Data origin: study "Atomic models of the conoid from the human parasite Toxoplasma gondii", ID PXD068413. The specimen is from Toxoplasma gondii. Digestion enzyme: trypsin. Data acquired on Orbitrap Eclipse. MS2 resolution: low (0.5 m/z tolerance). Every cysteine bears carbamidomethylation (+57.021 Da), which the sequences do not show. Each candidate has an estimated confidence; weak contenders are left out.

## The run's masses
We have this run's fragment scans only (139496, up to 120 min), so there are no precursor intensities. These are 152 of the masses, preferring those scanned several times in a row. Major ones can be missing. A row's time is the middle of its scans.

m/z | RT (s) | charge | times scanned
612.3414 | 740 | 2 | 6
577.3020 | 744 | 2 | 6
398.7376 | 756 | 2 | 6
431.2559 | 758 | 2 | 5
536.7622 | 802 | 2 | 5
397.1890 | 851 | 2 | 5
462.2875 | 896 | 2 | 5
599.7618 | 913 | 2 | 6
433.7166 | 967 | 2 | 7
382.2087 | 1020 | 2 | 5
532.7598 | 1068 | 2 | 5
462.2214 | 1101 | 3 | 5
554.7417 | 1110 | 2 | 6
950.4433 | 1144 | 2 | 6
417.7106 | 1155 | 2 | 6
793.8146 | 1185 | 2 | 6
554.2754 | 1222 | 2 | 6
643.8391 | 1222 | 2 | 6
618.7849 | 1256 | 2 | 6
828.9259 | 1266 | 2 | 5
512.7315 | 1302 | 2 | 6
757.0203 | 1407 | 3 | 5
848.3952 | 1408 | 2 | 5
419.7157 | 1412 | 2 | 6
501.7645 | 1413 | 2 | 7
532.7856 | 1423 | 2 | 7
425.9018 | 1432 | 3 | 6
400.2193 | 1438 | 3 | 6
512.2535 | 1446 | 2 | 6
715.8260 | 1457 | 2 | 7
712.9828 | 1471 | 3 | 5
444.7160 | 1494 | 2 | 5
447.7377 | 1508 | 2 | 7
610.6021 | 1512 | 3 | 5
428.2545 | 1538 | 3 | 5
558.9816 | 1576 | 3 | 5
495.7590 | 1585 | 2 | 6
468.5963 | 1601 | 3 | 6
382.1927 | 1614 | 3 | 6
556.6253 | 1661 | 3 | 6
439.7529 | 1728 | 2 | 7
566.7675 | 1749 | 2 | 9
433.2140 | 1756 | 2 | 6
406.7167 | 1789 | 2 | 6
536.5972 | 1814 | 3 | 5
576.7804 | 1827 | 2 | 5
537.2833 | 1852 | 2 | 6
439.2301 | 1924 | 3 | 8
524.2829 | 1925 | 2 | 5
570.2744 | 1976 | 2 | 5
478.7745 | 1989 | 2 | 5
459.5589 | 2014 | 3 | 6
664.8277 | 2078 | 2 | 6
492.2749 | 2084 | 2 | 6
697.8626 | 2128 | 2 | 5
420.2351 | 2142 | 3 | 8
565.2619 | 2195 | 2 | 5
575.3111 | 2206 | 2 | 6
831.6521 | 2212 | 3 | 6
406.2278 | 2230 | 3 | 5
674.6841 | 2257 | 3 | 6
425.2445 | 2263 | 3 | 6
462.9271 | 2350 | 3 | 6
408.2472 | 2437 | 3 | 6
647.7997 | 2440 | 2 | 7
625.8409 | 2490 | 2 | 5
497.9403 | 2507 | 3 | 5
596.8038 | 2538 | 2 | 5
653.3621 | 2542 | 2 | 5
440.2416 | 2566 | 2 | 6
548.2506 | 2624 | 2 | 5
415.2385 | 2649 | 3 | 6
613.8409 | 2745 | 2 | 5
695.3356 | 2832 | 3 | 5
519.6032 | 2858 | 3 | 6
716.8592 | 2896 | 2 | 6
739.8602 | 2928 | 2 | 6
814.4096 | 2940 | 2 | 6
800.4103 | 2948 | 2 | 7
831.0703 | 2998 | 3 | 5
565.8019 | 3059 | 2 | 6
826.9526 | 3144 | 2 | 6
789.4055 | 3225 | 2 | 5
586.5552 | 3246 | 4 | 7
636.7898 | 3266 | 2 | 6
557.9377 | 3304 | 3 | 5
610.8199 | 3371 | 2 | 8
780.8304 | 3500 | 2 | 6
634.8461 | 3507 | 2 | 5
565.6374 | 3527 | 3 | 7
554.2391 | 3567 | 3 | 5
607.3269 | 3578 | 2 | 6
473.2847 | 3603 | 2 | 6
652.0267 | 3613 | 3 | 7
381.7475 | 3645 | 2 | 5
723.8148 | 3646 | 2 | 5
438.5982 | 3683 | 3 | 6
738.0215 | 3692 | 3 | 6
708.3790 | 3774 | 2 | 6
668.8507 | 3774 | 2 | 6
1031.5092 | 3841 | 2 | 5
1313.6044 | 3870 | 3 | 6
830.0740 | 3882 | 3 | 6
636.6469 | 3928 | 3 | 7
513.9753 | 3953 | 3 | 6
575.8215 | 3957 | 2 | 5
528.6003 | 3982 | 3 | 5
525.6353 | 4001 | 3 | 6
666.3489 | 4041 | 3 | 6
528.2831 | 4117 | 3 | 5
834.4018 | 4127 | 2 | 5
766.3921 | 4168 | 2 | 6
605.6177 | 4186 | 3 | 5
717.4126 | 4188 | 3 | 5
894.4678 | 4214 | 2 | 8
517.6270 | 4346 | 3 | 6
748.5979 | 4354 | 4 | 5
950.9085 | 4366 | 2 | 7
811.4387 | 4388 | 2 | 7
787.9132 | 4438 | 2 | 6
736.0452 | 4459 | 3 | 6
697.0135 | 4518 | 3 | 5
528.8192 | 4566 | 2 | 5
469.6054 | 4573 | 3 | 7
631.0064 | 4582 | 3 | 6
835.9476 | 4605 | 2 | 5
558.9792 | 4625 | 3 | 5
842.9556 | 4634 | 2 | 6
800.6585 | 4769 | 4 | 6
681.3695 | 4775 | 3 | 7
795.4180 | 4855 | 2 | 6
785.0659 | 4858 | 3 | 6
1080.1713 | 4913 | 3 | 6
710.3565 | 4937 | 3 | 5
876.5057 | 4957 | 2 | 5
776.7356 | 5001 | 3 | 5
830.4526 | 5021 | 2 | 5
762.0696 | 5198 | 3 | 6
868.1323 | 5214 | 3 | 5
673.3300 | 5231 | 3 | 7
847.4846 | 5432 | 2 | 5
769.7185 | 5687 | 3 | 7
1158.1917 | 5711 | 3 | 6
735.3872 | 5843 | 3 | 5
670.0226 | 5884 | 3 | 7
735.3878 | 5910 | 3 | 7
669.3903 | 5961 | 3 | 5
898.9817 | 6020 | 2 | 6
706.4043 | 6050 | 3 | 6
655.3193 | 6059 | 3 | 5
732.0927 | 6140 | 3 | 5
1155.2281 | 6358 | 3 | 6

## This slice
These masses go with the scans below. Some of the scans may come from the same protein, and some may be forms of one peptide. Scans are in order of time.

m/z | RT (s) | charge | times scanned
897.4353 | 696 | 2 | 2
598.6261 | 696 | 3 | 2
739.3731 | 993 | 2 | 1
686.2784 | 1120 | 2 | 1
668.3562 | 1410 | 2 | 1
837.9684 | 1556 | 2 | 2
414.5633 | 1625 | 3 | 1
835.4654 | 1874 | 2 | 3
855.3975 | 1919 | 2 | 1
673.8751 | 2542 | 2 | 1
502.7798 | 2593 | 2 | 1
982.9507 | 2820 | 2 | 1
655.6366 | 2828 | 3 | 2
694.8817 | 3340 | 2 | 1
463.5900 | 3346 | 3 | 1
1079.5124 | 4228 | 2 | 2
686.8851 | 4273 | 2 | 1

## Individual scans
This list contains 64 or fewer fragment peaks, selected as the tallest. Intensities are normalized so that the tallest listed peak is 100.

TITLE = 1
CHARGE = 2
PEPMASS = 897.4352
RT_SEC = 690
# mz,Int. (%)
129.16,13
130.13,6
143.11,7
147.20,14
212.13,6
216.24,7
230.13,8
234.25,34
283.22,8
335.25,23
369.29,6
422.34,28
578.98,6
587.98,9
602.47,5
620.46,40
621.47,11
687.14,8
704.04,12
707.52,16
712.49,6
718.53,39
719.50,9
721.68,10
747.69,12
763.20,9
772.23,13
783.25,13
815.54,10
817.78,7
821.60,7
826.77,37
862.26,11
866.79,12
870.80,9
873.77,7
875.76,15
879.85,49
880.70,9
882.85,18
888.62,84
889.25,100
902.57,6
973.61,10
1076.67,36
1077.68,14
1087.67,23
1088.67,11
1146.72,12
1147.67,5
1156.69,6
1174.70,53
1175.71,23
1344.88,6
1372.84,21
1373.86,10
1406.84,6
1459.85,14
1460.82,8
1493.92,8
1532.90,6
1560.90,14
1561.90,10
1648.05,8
Plausible peptides: {"AASASSSRPSANSPTSTSK": 0.99}
Source protein: Uncharacterized protein (TGME49_289970, S8F3D1)
Annotation: precursor-H2O++ 888.62, b13 1174.70, y6 620.46, b8 718.53, y17++ 826.77, y11 1076.67, y2 234.25, y4 422.34, b12 1087.67, b13 13C 1175.71, y3 335.25, b15 1372.84, y7 707.52, y1 147.20, b17 1560.90, b16 1459.85, y11 13C 1077.68, y16++ 783.25, y1-H2O 129.16, y15++ 747.69, a13 1146.72, y14++ 704.04, y18++ 862.26, b12 13C 1088.67, y6 13C 621.47, b17 13C 1561.90, b11 973.61, b9 815.54, b15 13C 1373.86, b8 13C 719.50, b13++ 587.98, y15 1493.92, b4-H2O 283.22, b18 1648.05, b15++ 687.14, b16 13C 1460.82, b3 230.13, y17-H2O++ 817.78, y2-H2O 216.24, b2 143.11, y8 821.60, b13-H2O 1156.69, a15 1344.88, b10 902.57, y14 1406.84, b3-H2O 212.13, a17 1532.90, y6-H2O 602.47

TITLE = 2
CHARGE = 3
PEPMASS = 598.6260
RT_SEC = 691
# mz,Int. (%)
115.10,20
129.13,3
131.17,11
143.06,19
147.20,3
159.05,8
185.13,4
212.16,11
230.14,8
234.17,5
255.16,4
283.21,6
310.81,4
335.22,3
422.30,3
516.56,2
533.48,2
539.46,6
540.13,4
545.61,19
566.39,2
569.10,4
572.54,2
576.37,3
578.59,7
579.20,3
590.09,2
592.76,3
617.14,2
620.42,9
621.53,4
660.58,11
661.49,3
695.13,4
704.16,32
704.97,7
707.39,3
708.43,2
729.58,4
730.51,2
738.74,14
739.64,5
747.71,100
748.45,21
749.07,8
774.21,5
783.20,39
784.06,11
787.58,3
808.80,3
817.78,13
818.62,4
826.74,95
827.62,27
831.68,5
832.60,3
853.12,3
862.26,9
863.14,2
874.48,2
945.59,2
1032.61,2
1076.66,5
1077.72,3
The same neutral mass as scan 1, at another charge and at about the same time. Recurring here: scan 1's y6, y7, y11, y14++, y15++, y16++, y17++ and y18++.
Plausible peptides: {"AASASSSRPSANSPTSTSK": 0.99}
Source protein: Uncharacterized protein (TGME49_289970, S8F3D1)
Annotation: y15++ 747.71, y17++ 826.74, y16++ 783.20, y14++ 704.16, a2 115.10, b2 143.06, y15-H2O++ or y15-NH3++ 738.74, y17-H2O++ or y17-NH3++ 817.78, y13++ 660.58, b3-H2O 212.16, y6 620.42, y18++ 862.26, b3 230.14, b4-H2O 283.21, y2 234.17, y11 1076.66, y6 13C 621.53, y4 422.30, y1-H2O 129.13, y1 147.20, y3 335.22, y11 13C 1077.72, y7 707.39

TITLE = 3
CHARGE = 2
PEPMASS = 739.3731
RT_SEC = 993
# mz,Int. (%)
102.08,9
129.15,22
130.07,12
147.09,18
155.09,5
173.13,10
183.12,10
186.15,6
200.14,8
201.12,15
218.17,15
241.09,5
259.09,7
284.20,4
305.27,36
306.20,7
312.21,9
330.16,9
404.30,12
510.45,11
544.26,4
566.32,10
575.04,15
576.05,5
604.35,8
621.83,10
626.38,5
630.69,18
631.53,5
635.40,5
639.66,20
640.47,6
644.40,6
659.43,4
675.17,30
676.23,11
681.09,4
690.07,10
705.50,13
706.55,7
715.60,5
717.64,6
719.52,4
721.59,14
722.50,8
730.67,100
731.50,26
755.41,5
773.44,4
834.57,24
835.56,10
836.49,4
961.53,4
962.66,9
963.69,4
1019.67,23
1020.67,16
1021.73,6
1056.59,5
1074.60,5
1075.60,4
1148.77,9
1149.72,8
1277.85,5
Plausible peptides: {"EAEEGKETSLVSAK": 0.99}
Source protein: Dolichyl-diphosphooligosaccharide--protein glycosyltransferase subunit OST2 (TGME49_305870, A0A125YH45)
Annotation: precursor-H2O++ 730.67, y3 305.27, y13++ 675.17, y8 834.57, y10 1019.67, y1-H2O 129.15, y12++ 639.66, y1 147.09, y10 13C 1020.67, y11++ 575.04, b2 201.12, y2 218.17, y7 705.50, y4 404.30, y10++ 510.45, y8 13C 835.56, a2 173.13, b2-H2O 183.12, b3 330.16, y11 1148.77, y9 962.66, a1 102.08, b3-H2O 312.21, y11 13C 1149.72, y2-H2O 200.14, y6 604.35, y7 13C 706.55, b6 644.40, b10 1074.60, b6-H2O 626.38, y12 1277.85, b7-H2O 755.41, b10-H2O 1056.59, y9 13C 963.69, b10 13C 1075.60, b9 961.53, b7 773.44

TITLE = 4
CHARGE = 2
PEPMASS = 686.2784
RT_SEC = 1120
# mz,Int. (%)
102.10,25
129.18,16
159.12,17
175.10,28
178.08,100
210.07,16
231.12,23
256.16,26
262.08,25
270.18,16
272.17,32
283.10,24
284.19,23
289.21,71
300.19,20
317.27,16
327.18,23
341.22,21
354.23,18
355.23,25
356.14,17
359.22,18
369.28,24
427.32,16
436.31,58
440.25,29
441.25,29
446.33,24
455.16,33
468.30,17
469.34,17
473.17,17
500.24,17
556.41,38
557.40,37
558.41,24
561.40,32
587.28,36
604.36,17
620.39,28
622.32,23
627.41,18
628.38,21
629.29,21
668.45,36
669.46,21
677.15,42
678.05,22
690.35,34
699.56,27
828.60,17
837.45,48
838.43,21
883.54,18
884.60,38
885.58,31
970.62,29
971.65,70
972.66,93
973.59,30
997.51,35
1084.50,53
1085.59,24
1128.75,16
Plausible peptides: {"ASESCFEDSSPR": 0.99}
Source protein: Dolichyl-diphosphooligosaccharide--protein glycosyltransferase subunit OST2 (TGME49_305870, A0A125YH45)
Annotation: y9 1084.50, y7 837.45, precursor-H2O++ 677.15, y8 997.51, y6 690.35, y2 272.17, y5 561.40, y1 175.10, y4 446.33, y9 13C 1085.59, y3-H2O 341.22, y7 13C 838.43, y3 359.22, b2 159.12, b3-H2O 270.18

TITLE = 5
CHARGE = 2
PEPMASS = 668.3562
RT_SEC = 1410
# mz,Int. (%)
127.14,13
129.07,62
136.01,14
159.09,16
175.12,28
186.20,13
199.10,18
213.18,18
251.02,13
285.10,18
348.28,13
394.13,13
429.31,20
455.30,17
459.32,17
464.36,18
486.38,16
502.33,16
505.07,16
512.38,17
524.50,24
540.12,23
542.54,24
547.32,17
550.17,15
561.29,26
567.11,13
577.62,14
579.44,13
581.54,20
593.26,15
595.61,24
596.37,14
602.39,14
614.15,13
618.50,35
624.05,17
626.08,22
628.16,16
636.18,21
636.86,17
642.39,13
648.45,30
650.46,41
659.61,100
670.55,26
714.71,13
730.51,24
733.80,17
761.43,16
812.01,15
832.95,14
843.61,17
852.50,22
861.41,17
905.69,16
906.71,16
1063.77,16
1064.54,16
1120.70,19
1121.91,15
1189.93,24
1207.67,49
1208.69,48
Plausible peptides: {"KSGSAGSLTCIVR": 0.99}
Source protein: Dolichyl-diphosphooligosaccharide--protein glycosyltransferase subunit OST2 (TGME49_305870, A0A125YH45)
Annotation: precursor-H2O++ 659.61, y12 1207.67, y5 648.45, y1 175.12, b8-H2O 670.55, y11 1120.70, b2-NH3 199.10, y4 547.32, y6 761.43, y8 905.69, y10 1063.77

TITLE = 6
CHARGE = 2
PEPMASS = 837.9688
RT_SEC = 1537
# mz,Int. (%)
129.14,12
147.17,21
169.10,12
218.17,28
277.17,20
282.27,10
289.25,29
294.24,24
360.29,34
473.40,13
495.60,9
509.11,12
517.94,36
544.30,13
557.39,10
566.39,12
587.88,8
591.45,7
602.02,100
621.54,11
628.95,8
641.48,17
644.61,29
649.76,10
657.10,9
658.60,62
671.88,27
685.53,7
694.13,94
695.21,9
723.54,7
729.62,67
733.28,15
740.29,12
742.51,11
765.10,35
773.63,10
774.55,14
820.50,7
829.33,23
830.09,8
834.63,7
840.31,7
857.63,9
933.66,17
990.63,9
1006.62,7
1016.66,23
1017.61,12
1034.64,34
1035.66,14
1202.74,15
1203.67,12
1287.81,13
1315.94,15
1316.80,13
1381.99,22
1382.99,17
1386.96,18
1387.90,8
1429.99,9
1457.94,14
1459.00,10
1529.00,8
Plausible peptides: {"HRPAEVGSVTPAIAAAK": 0.99}
Source protein: Uncharacterized protein (TGME49_289970, S8F3D1)
Annotation: b12++ 602.02, b14++ 694.13, b15++ 729.62, b13++ 658.60, b10++ 517.94, b16++ 765.10, b10 1034.64, y4 360.29, y3 289.25, y2 218.17, b2 294.24, b10-H2O 1016.66, precursor-H2O++ 829.33, y15 1381.99, y1 147.17, b2-NH3 277.17, b14 1386.96, y15 13C 1382.99, y7 641.48, b9 933.66, b13 1315.94, b12 1202.74, b10 13C 1035.66, b15 1457.94, a13 1287.81, b13 13C 1316.80, y5 473.40, y6 544.30, b11++ 566.39, y1-H2O 129.14, b12 13C 1203.67, y8 742.51, b15 13C 1459.00, b14 13C 1387.90, b16 1529.00, b8 834.63, b5 591.45, a10 1006.62

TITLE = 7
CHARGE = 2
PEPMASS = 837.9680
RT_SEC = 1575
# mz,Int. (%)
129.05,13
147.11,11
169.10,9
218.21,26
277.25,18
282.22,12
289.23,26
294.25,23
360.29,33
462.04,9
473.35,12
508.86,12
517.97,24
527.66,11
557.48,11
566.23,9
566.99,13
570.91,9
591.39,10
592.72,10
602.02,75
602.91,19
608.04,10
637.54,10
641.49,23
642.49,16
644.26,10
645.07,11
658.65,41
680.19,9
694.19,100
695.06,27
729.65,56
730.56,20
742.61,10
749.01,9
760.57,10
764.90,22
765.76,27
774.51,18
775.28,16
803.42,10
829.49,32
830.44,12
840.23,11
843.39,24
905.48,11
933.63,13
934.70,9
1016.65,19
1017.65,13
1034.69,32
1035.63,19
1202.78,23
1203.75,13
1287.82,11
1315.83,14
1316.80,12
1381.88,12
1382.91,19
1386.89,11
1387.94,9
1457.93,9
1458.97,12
Same precursor as scan 6. Shared peaks include scan 6's y1, y2, y3, y4, y5, y7, y8 and y15.
Plausible peptides: {"HRPAEVGSVTPAIAAAK": 0.99}
Source protein: Uncharacterized protein (TGME49_289970, S8F3D1)
Annotation: b14++ 694.19, b12++ 602.02, b15++ 729.65, b13++ 658.65, y4 360.29, b10 1034.69, y2 218.21, y3 289.23, b10++ 517.97, y7 641.49, b12 1202.78, b2 294.25, b10-H2O 1016.65, b10 13C 1035.63, b2-NH3 277.25, b13 1315.83, b9 933.63, b10-H2O 13C 1017.65, b12 13C 1203.75, b13 13C 1316.80, y5 473.35, y15 1381.88, a13 1287.82, b14 1386.89, y1 147.11, y8 742.61, b5 591.39, b15 1457.93, b14 13C 1387.94, b9 13C 934.70

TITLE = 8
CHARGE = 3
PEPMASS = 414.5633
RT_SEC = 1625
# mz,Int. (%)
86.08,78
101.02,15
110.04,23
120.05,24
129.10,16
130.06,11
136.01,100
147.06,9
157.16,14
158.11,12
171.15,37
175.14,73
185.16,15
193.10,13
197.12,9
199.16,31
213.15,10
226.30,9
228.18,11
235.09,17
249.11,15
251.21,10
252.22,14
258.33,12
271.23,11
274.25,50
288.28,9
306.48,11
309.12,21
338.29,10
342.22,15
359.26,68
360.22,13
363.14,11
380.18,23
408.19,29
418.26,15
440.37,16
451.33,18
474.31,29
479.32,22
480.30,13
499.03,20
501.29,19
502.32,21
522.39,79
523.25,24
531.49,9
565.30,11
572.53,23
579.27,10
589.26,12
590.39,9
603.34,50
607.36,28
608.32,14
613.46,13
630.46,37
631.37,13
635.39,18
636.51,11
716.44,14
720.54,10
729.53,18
Plausible peptides: none found

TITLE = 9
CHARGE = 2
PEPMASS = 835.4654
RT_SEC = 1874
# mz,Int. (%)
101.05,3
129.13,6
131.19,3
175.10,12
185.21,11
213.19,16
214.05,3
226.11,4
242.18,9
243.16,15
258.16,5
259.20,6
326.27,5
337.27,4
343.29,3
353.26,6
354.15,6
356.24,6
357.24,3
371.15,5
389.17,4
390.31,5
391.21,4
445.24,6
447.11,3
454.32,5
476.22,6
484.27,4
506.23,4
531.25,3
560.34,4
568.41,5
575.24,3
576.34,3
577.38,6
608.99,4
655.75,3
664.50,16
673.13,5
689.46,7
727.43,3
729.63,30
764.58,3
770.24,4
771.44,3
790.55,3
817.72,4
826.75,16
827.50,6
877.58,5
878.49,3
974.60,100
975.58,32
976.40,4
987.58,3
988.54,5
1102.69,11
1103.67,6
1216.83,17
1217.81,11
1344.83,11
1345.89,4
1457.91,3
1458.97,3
Plausible peptides: {"LVIQNKPSTNVSVDR": 0.99}
Source protein: Uncharacterized protein (TGME49_289970, S8F3D1)
Annotation: y9 974.60, y9 13C 975.58, y13++ 729.63, y11 1216.83, precursor-H2O++ 826.75, b2 213.19, y1 175.10, y10 1102.69, a2 185.21, y12 1344.83, y11 13C 1217.81, y6 689.46, y4 476.22, y10 13C 1103.67, y12++ 673.13, b4 454.32, y8 877.58, b5 568.41, b3 326.27, y3 389.17, y11++ 608.99, y12 13C 1345.89, y13 1457.91, y13 13C 1458.97, y7 790.55, y8 13C 878.49, y5 575.24

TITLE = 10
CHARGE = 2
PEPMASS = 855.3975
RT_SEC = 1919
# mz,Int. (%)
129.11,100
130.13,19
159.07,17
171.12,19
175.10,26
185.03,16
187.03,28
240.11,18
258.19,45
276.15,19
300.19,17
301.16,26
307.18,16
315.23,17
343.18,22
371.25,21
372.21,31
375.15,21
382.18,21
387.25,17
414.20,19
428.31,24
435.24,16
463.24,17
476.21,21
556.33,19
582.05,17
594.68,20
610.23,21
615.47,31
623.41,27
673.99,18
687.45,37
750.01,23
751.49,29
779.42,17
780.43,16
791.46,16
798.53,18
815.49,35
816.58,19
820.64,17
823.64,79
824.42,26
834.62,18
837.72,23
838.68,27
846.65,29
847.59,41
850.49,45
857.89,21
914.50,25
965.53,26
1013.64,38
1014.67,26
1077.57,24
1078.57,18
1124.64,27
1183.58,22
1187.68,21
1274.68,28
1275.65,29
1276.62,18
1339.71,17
Plausible peptides: {"AKGEAEGFELSDAEEK": 0.70, "AADIGVAM(+15.99)GQTGTDVCK": 0.15, "KAGEAEGFELSDAEEK": 0.05}
Source protein: Hypoxia-inducible factor prolyl hydroxylase (Phd2), putative (TGME49_214620, S8EZF0), if the peptide is right
Annotation (first sequence): y1-H2O 129.11, y2-H2O 258.19, precursor-H2O++ 846.65, y10 1124.64, y4 476.21, y2 276.15, b3-NH3 240.11, y7 791.46

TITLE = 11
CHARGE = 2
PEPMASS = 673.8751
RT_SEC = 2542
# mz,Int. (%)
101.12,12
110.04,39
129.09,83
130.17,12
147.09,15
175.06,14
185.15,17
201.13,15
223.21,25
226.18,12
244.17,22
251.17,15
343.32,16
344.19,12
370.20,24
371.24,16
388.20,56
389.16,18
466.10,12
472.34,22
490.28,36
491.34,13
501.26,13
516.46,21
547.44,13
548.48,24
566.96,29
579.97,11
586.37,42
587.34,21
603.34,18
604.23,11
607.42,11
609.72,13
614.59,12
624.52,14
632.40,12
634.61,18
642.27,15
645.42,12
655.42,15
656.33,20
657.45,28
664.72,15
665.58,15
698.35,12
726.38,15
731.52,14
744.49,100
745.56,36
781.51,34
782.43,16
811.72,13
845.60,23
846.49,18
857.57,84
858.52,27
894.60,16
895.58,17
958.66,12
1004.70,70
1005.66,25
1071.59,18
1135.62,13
Plausible peptides: {"VDKFLSAPNISR": 0.99}
Source protein: ABC transporter transmembrane region domain-containing protein (TGME49_209190, A0A125YYJ9)
Annotation: y7 744.49, y8 857.57, y9 1004.70, y5 586.37, y7 13C 745.56, b4 490.28, y10++ 566.96, y6 657.45, y9 13C 1005.66, y2-H2O 244.17, b4-H2O or y4-NH3 472.34, y5 13C 587.34, b5 603.34, b3 343.32, y11++ 624.52, y1 175.06, b4 13C 491.34

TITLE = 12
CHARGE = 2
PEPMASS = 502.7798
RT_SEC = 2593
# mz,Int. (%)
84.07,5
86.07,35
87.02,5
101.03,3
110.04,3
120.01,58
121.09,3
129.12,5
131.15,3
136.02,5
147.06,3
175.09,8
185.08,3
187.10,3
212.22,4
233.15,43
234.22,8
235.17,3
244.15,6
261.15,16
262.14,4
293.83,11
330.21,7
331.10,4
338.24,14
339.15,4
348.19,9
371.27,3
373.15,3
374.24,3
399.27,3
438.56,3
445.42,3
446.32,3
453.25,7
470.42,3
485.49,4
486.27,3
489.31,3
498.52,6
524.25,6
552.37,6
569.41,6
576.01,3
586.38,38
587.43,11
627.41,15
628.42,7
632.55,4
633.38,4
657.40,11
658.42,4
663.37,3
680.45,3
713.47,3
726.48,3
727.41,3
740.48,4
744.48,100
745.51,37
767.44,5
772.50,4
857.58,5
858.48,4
Against scan 11, this peptide measures about 342.19 Da lighter. Recurring here: that scan's y1, y5, y6, y7 and y8. Moved by the same mass: scan 11's b5 to 261.15 (b2 here).
Plausible peptides: {"FLSAPNISR": 0.99}
Source protein: ABC transporter transmembrane region domain-containing protein (TGME49_209190, A0A125YYJ9)
Annotation: y7 744.48, a2 233.15, y5 586.38, y7 13C 745.51, imm L/I 86.07, b2 261.15, y5 13C 587.43, y5++ 293.83, y6 657.40, b3 348.19, y1 175.09, b3-H2O 330.21, y5-NH3 569.41, y8 857.58, y2 262.14, y6 13C 658.42, y7-NH3 727.41, y4 489.31

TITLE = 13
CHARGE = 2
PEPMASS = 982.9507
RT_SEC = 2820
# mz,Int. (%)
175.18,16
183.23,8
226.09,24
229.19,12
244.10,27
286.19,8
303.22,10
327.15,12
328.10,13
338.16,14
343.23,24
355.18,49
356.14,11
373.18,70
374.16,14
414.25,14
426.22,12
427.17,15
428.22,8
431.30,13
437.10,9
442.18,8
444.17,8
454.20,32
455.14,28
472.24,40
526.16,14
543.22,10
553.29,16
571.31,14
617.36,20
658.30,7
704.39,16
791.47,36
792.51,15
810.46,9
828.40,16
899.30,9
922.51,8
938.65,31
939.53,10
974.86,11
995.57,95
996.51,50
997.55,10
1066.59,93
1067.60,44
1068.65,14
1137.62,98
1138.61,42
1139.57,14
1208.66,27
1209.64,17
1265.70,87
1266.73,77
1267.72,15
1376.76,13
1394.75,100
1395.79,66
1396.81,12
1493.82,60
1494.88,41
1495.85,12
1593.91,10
Plausible peptides: {"ENEVVEGAAAGFSSGEQQR": 0.99}
Source protein: ABC transporter transmembrane region domain-containing protein (TGME49_209190, A0A125YYJ9)
Annotation: y14 1394.75, y11 1137.62, y9 995.57, y10 1066.59, y13 1265.70, y13 13C 1266.73, b3 373.18, y14 13C 1395.79, y15 1493.82, y9 13C 996.51, b3-H2O 355.18, y10 13C 1067.60, y11 13C 1138.61, y15 13C 1494.88, b4 472.24, y7 791.47, b4-H2O 454.20, y8 938.65, y12 1208.66, b2 244.10, b2-H2O 226.09, y5 617.36, y12 13C 1209.64, b8 828.40, y6 704.39, y1 175.18, b5-H2O 553.29, y7 13C 792.51, b5 571.31, b3 13C 374.16, y3-NH3 414.25, y3 431.30, y14-H2O 1376.76, y8 13C 939.53, y2 303.22, b8-H2O 810.46, a4 444.17

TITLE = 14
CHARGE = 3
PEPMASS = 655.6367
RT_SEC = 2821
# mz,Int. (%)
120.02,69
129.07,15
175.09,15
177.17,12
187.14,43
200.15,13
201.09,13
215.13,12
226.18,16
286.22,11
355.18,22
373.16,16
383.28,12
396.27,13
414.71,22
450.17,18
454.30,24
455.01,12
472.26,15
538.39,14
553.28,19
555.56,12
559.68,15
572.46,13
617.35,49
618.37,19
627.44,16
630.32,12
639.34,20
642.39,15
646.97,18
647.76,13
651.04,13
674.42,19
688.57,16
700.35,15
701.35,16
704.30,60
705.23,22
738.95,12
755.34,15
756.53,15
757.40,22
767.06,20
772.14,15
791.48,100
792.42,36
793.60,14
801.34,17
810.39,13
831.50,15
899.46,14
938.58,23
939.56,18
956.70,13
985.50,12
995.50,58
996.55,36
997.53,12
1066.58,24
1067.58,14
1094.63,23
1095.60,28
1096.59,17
Same neutral mass as scan 13, in a different charge state and at about the same time. The peaks in common include that scan's b4, y1, y5, y6, y7, y8, y9 and y10.
Plausible peptides: {"ENEVVEGAAAGFSSGEQQR": 0.99}
Source protein: ABC transporter transmembrane region domain-containing protein (TGME49_209190, A0A125YYJ9)
Annotation: y7 791.48, imm F 120.02, y6 704.30, y9 995.50, y5 617.35, b3++ 187.14, y9 13C 996.55, y7 13C 792.42, y10 1066.58, y8 938.58, b3-H2O 355.18, b7 757.40, y6 13C 705.23, b5-H2O 553.28, y5 13C 618.37, b9++ 450.17, b3 373.16, b2-H2O 226.18, y1 175.09, b4 472.26, b6 700.35, b9 899.46, y10 13C 1067.58, b8-H2O 810.39, y7++ 396.27, y2-NH3 or b5++ 286.22

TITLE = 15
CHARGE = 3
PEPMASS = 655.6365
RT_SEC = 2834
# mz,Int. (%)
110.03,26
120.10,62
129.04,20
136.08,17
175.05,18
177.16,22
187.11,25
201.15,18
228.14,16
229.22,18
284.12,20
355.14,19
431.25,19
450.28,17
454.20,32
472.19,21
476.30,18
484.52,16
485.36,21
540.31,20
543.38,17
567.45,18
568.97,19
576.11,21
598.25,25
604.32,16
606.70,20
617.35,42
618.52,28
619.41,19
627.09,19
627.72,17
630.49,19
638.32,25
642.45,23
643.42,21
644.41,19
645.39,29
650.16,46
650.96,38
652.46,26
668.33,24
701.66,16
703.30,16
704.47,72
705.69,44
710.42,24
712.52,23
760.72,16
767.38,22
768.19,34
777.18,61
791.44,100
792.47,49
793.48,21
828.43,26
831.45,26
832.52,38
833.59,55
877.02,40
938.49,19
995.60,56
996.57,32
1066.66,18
The same precursor as scan 14 and at about the same time. Shared peaks include scan 14's b9++, y1, y5, y6, y7, y8, y9 and y10.
Plausible peptides: {"ENEVVEGAAAGFSSGEQQR": 0.99}
Source protein: ABC transporter transmembrane region domain-containing protein (TGME49_209190, A0A125YYJ9)
Annotation: y7 791.44, y6 704.47, imm F 120.10, y9 995.60, y7 13C 792.47, y5 617.35, b16++ 768.19, y9 13C 996.57, b8 828.43, b4 472.19, y3 431.25, b3-H2O 355.14, y8 938.49, y1 175.05, y10 1066.66, a5 or y4-NH3 543.38, b9++ 450.28, b15++ 703.30

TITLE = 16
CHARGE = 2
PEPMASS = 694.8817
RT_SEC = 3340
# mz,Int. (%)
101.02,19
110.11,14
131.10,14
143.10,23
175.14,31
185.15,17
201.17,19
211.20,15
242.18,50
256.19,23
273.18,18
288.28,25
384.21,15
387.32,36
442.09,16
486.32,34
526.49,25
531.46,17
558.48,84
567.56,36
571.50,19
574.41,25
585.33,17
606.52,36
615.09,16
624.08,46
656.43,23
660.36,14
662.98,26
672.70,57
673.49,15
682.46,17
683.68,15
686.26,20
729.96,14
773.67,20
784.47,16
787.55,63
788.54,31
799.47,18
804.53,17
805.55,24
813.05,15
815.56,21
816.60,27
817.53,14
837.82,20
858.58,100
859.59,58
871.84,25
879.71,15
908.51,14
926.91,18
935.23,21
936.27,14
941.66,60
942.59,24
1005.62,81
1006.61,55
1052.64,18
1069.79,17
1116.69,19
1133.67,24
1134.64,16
Plausible peptides: {"AALQM(+15.99)ADSVVVLR": 0.99}
Source protein: ABC transporter transmembrane region domain-containing protein (TGME49_209190, A0A125YYJ9)
Annotation: y8 858.58, y9 1005.62, y7 787.55, y8 13C 859.59, y6 672.70, y9 13C 1006.61, y11++ 624.08, y10++ or y5-H2O 567.56, y3 387.32, y4 486.32, y7 13C 788.54, y1 175.14, a6 574.41, y2 288.28, y10 1133.67, b3 256.19, b2 143.10, b6-NH3 or y5 585.33, b5 531.46, b8 804.53, y10 13C 1134.64, b4 384.21

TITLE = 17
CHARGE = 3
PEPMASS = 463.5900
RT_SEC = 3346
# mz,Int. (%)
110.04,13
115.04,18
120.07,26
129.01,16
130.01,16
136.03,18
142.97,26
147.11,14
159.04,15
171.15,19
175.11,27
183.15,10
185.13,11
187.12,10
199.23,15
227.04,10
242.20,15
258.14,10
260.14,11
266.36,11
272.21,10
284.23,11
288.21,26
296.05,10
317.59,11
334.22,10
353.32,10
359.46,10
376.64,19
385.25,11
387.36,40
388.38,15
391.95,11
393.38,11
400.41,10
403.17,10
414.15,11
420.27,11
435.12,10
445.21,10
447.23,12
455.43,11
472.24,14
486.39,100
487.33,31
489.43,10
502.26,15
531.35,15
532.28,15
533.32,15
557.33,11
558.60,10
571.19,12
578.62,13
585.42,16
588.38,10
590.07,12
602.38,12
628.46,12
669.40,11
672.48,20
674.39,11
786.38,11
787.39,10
The same neutral mass as scan 16, at another charge and at about the same time. Shared peaks include that scan's b5, y1, y2, y3, y4 and y6.
Plausible peptides: {"AALQM(+15.99)ADSVVVLR": 0.99}
Source protein: ABC transporter transmembrane region domain-containing protein (TGME49_209190, A0A125YYJ9)
Annotation: y4 486.39, y3 387.36, y4 13C 487.33, y1 175.11, y2 288.21, y6 672.48, y5 585.42, b5 531.35, y3 13C 388.38, b6 602.38, b8-H2O 786.38, b7++ 359.46

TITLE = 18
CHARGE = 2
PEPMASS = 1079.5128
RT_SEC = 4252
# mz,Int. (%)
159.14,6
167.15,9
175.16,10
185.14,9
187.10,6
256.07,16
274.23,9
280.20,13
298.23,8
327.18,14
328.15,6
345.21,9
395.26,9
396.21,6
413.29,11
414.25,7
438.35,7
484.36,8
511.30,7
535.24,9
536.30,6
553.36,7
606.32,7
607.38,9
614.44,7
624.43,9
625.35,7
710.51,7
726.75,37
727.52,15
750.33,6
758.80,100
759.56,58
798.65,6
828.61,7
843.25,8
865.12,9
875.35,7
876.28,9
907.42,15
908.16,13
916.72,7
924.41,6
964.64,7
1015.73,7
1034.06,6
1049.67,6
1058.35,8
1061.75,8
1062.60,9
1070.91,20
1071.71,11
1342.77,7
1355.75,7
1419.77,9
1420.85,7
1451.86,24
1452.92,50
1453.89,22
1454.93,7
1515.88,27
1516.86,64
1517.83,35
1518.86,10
Plausible peptides: no reliable match

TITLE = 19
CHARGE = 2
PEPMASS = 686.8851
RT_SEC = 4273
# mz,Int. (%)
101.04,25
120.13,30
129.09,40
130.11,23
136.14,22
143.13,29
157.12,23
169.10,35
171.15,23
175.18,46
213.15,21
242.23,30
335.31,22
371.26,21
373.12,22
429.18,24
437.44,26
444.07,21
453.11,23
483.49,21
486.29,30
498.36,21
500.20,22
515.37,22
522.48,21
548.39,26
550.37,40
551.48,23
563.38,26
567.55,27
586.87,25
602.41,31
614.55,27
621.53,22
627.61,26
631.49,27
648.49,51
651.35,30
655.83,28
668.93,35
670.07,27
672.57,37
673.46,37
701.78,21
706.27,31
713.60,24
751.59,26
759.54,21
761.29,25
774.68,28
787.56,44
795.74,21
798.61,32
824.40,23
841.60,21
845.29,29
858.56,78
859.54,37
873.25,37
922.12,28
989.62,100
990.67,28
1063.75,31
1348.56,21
Relative to scan 17, the neutral mass is about 15.99 Da lighter. Recurring here: that scan's y1, y4 and y6. Shifted by that mass: scan 17's b5 to 515.37.
Plausible peptides: {"AALQMADSVVVLR": 0.99}
Source protein: ABC transporter transmembrane region domain-containing protein (TGME49_209190, A0A125YYJ9)
Annotation: y9 989.62, y8 858.56, y1 175.18, y7 787.56, y6 672.57, y8 13C 859.54, y12++ 651.35, y4 486.29, b2 143.13, y9 13C 990.67, y5-H2O 567.55, y1-H2O 157.12, b5 515.37, b5-NH3 498.36, y8-NH3 841.60

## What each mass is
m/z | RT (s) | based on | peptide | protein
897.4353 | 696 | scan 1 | AASASSSRPSANSPTSTSK | Uncharacterized protein (S8F3D1)
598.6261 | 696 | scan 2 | AASASSSRPSANSPTSTSK | Uncharacterized protein (S8F3D1)
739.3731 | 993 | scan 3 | EAEEGKETSLVSAK | Dolichyl-diphosphooligosaccharide--protein glycosyltransferase subunit OST2 (A0A125YH45)
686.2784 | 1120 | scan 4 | ASESCFEDSSPR | Dolichyl-diphosphooligosaccharide--protein glycosyltransferase subunit OST2 (A0A125YH45)
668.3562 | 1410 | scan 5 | KSGSAGSLTCIVR | Dolichyl-diphosphooligosaccharide--protein glycosyltransferase subunit OST2 (A0A125YH45)
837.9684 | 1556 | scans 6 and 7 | HRPAEVGSVTPAIAAAK | Uncharacterized protein (S8F3D1)
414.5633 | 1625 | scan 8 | unknown | -
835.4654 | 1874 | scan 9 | LVIQNKPSTNVSVDR | Uncharacterized protein (S8F3D1)
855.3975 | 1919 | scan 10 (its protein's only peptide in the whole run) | AKGEAEGFELSDAEEK (uncertain) | Hypoxia-inducible factor prolyl hydroxylase (Phd2), putative (S8EZF0), if the peptide is right (rests on one peptide)
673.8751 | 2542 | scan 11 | VDKFLSAPNISR | ABC transporter transmembrane region domain-containing protein (A0A125YYJ9)
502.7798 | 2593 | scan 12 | FLSAPNISR | ABC transporter transmembrane region domain-containing protein (A0A125YYJ9)
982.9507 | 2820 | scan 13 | ENEVVEGAAAGFSSGEQQR | ABC transporter transmembrane region domain-containing protein (A0A125YYJ9)
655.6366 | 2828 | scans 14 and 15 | ENEVVEGAAAGFSSGEQQR | ABC transporter transmembrane region domain-containing protein (A0A125YYJ9)
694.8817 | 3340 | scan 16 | AALQM(+15.99)ADSVVVLR | ABC transporter transmembrane region domain-containing protein (A0A125YYJ9)
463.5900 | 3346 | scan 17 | AALQM(+15.99)ADSVVVLR | ABC transporter transmembrane region domain-containing protein (A0A125YYJ9)
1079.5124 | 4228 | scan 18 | unknown | -
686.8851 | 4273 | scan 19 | AALQMADSVVVLR | ABC transporter transmembrane region domain-containing protein (A0A125YYJ9)

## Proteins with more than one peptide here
- Scans 1, 2, 6, 7 and 9: 3 peptides of Uncharacterized protein (TGME49_289970, S8F3D1). These scans cover residues 38-54, 61-75 and 185-203 of its 232 residues.
- Scans 3, 4 and 5: 3 peptides of Dolichyl-diphosphooligosaccharide--protein glycosyltransferase subunit OST2 (TGME49_305870, A0A125YH45). These scans cover residues 22-33 and 53-79 of its 180 residues.
- Scans 11, 12, 13, 14, 15, 16, 17 and 19: 4 peptides of ABC transporter transmembrane region domain-containing protein (TGME49_209190, A0A125YYJ9). These scans cover residues 638-668 and 742-754 of its 798 residues.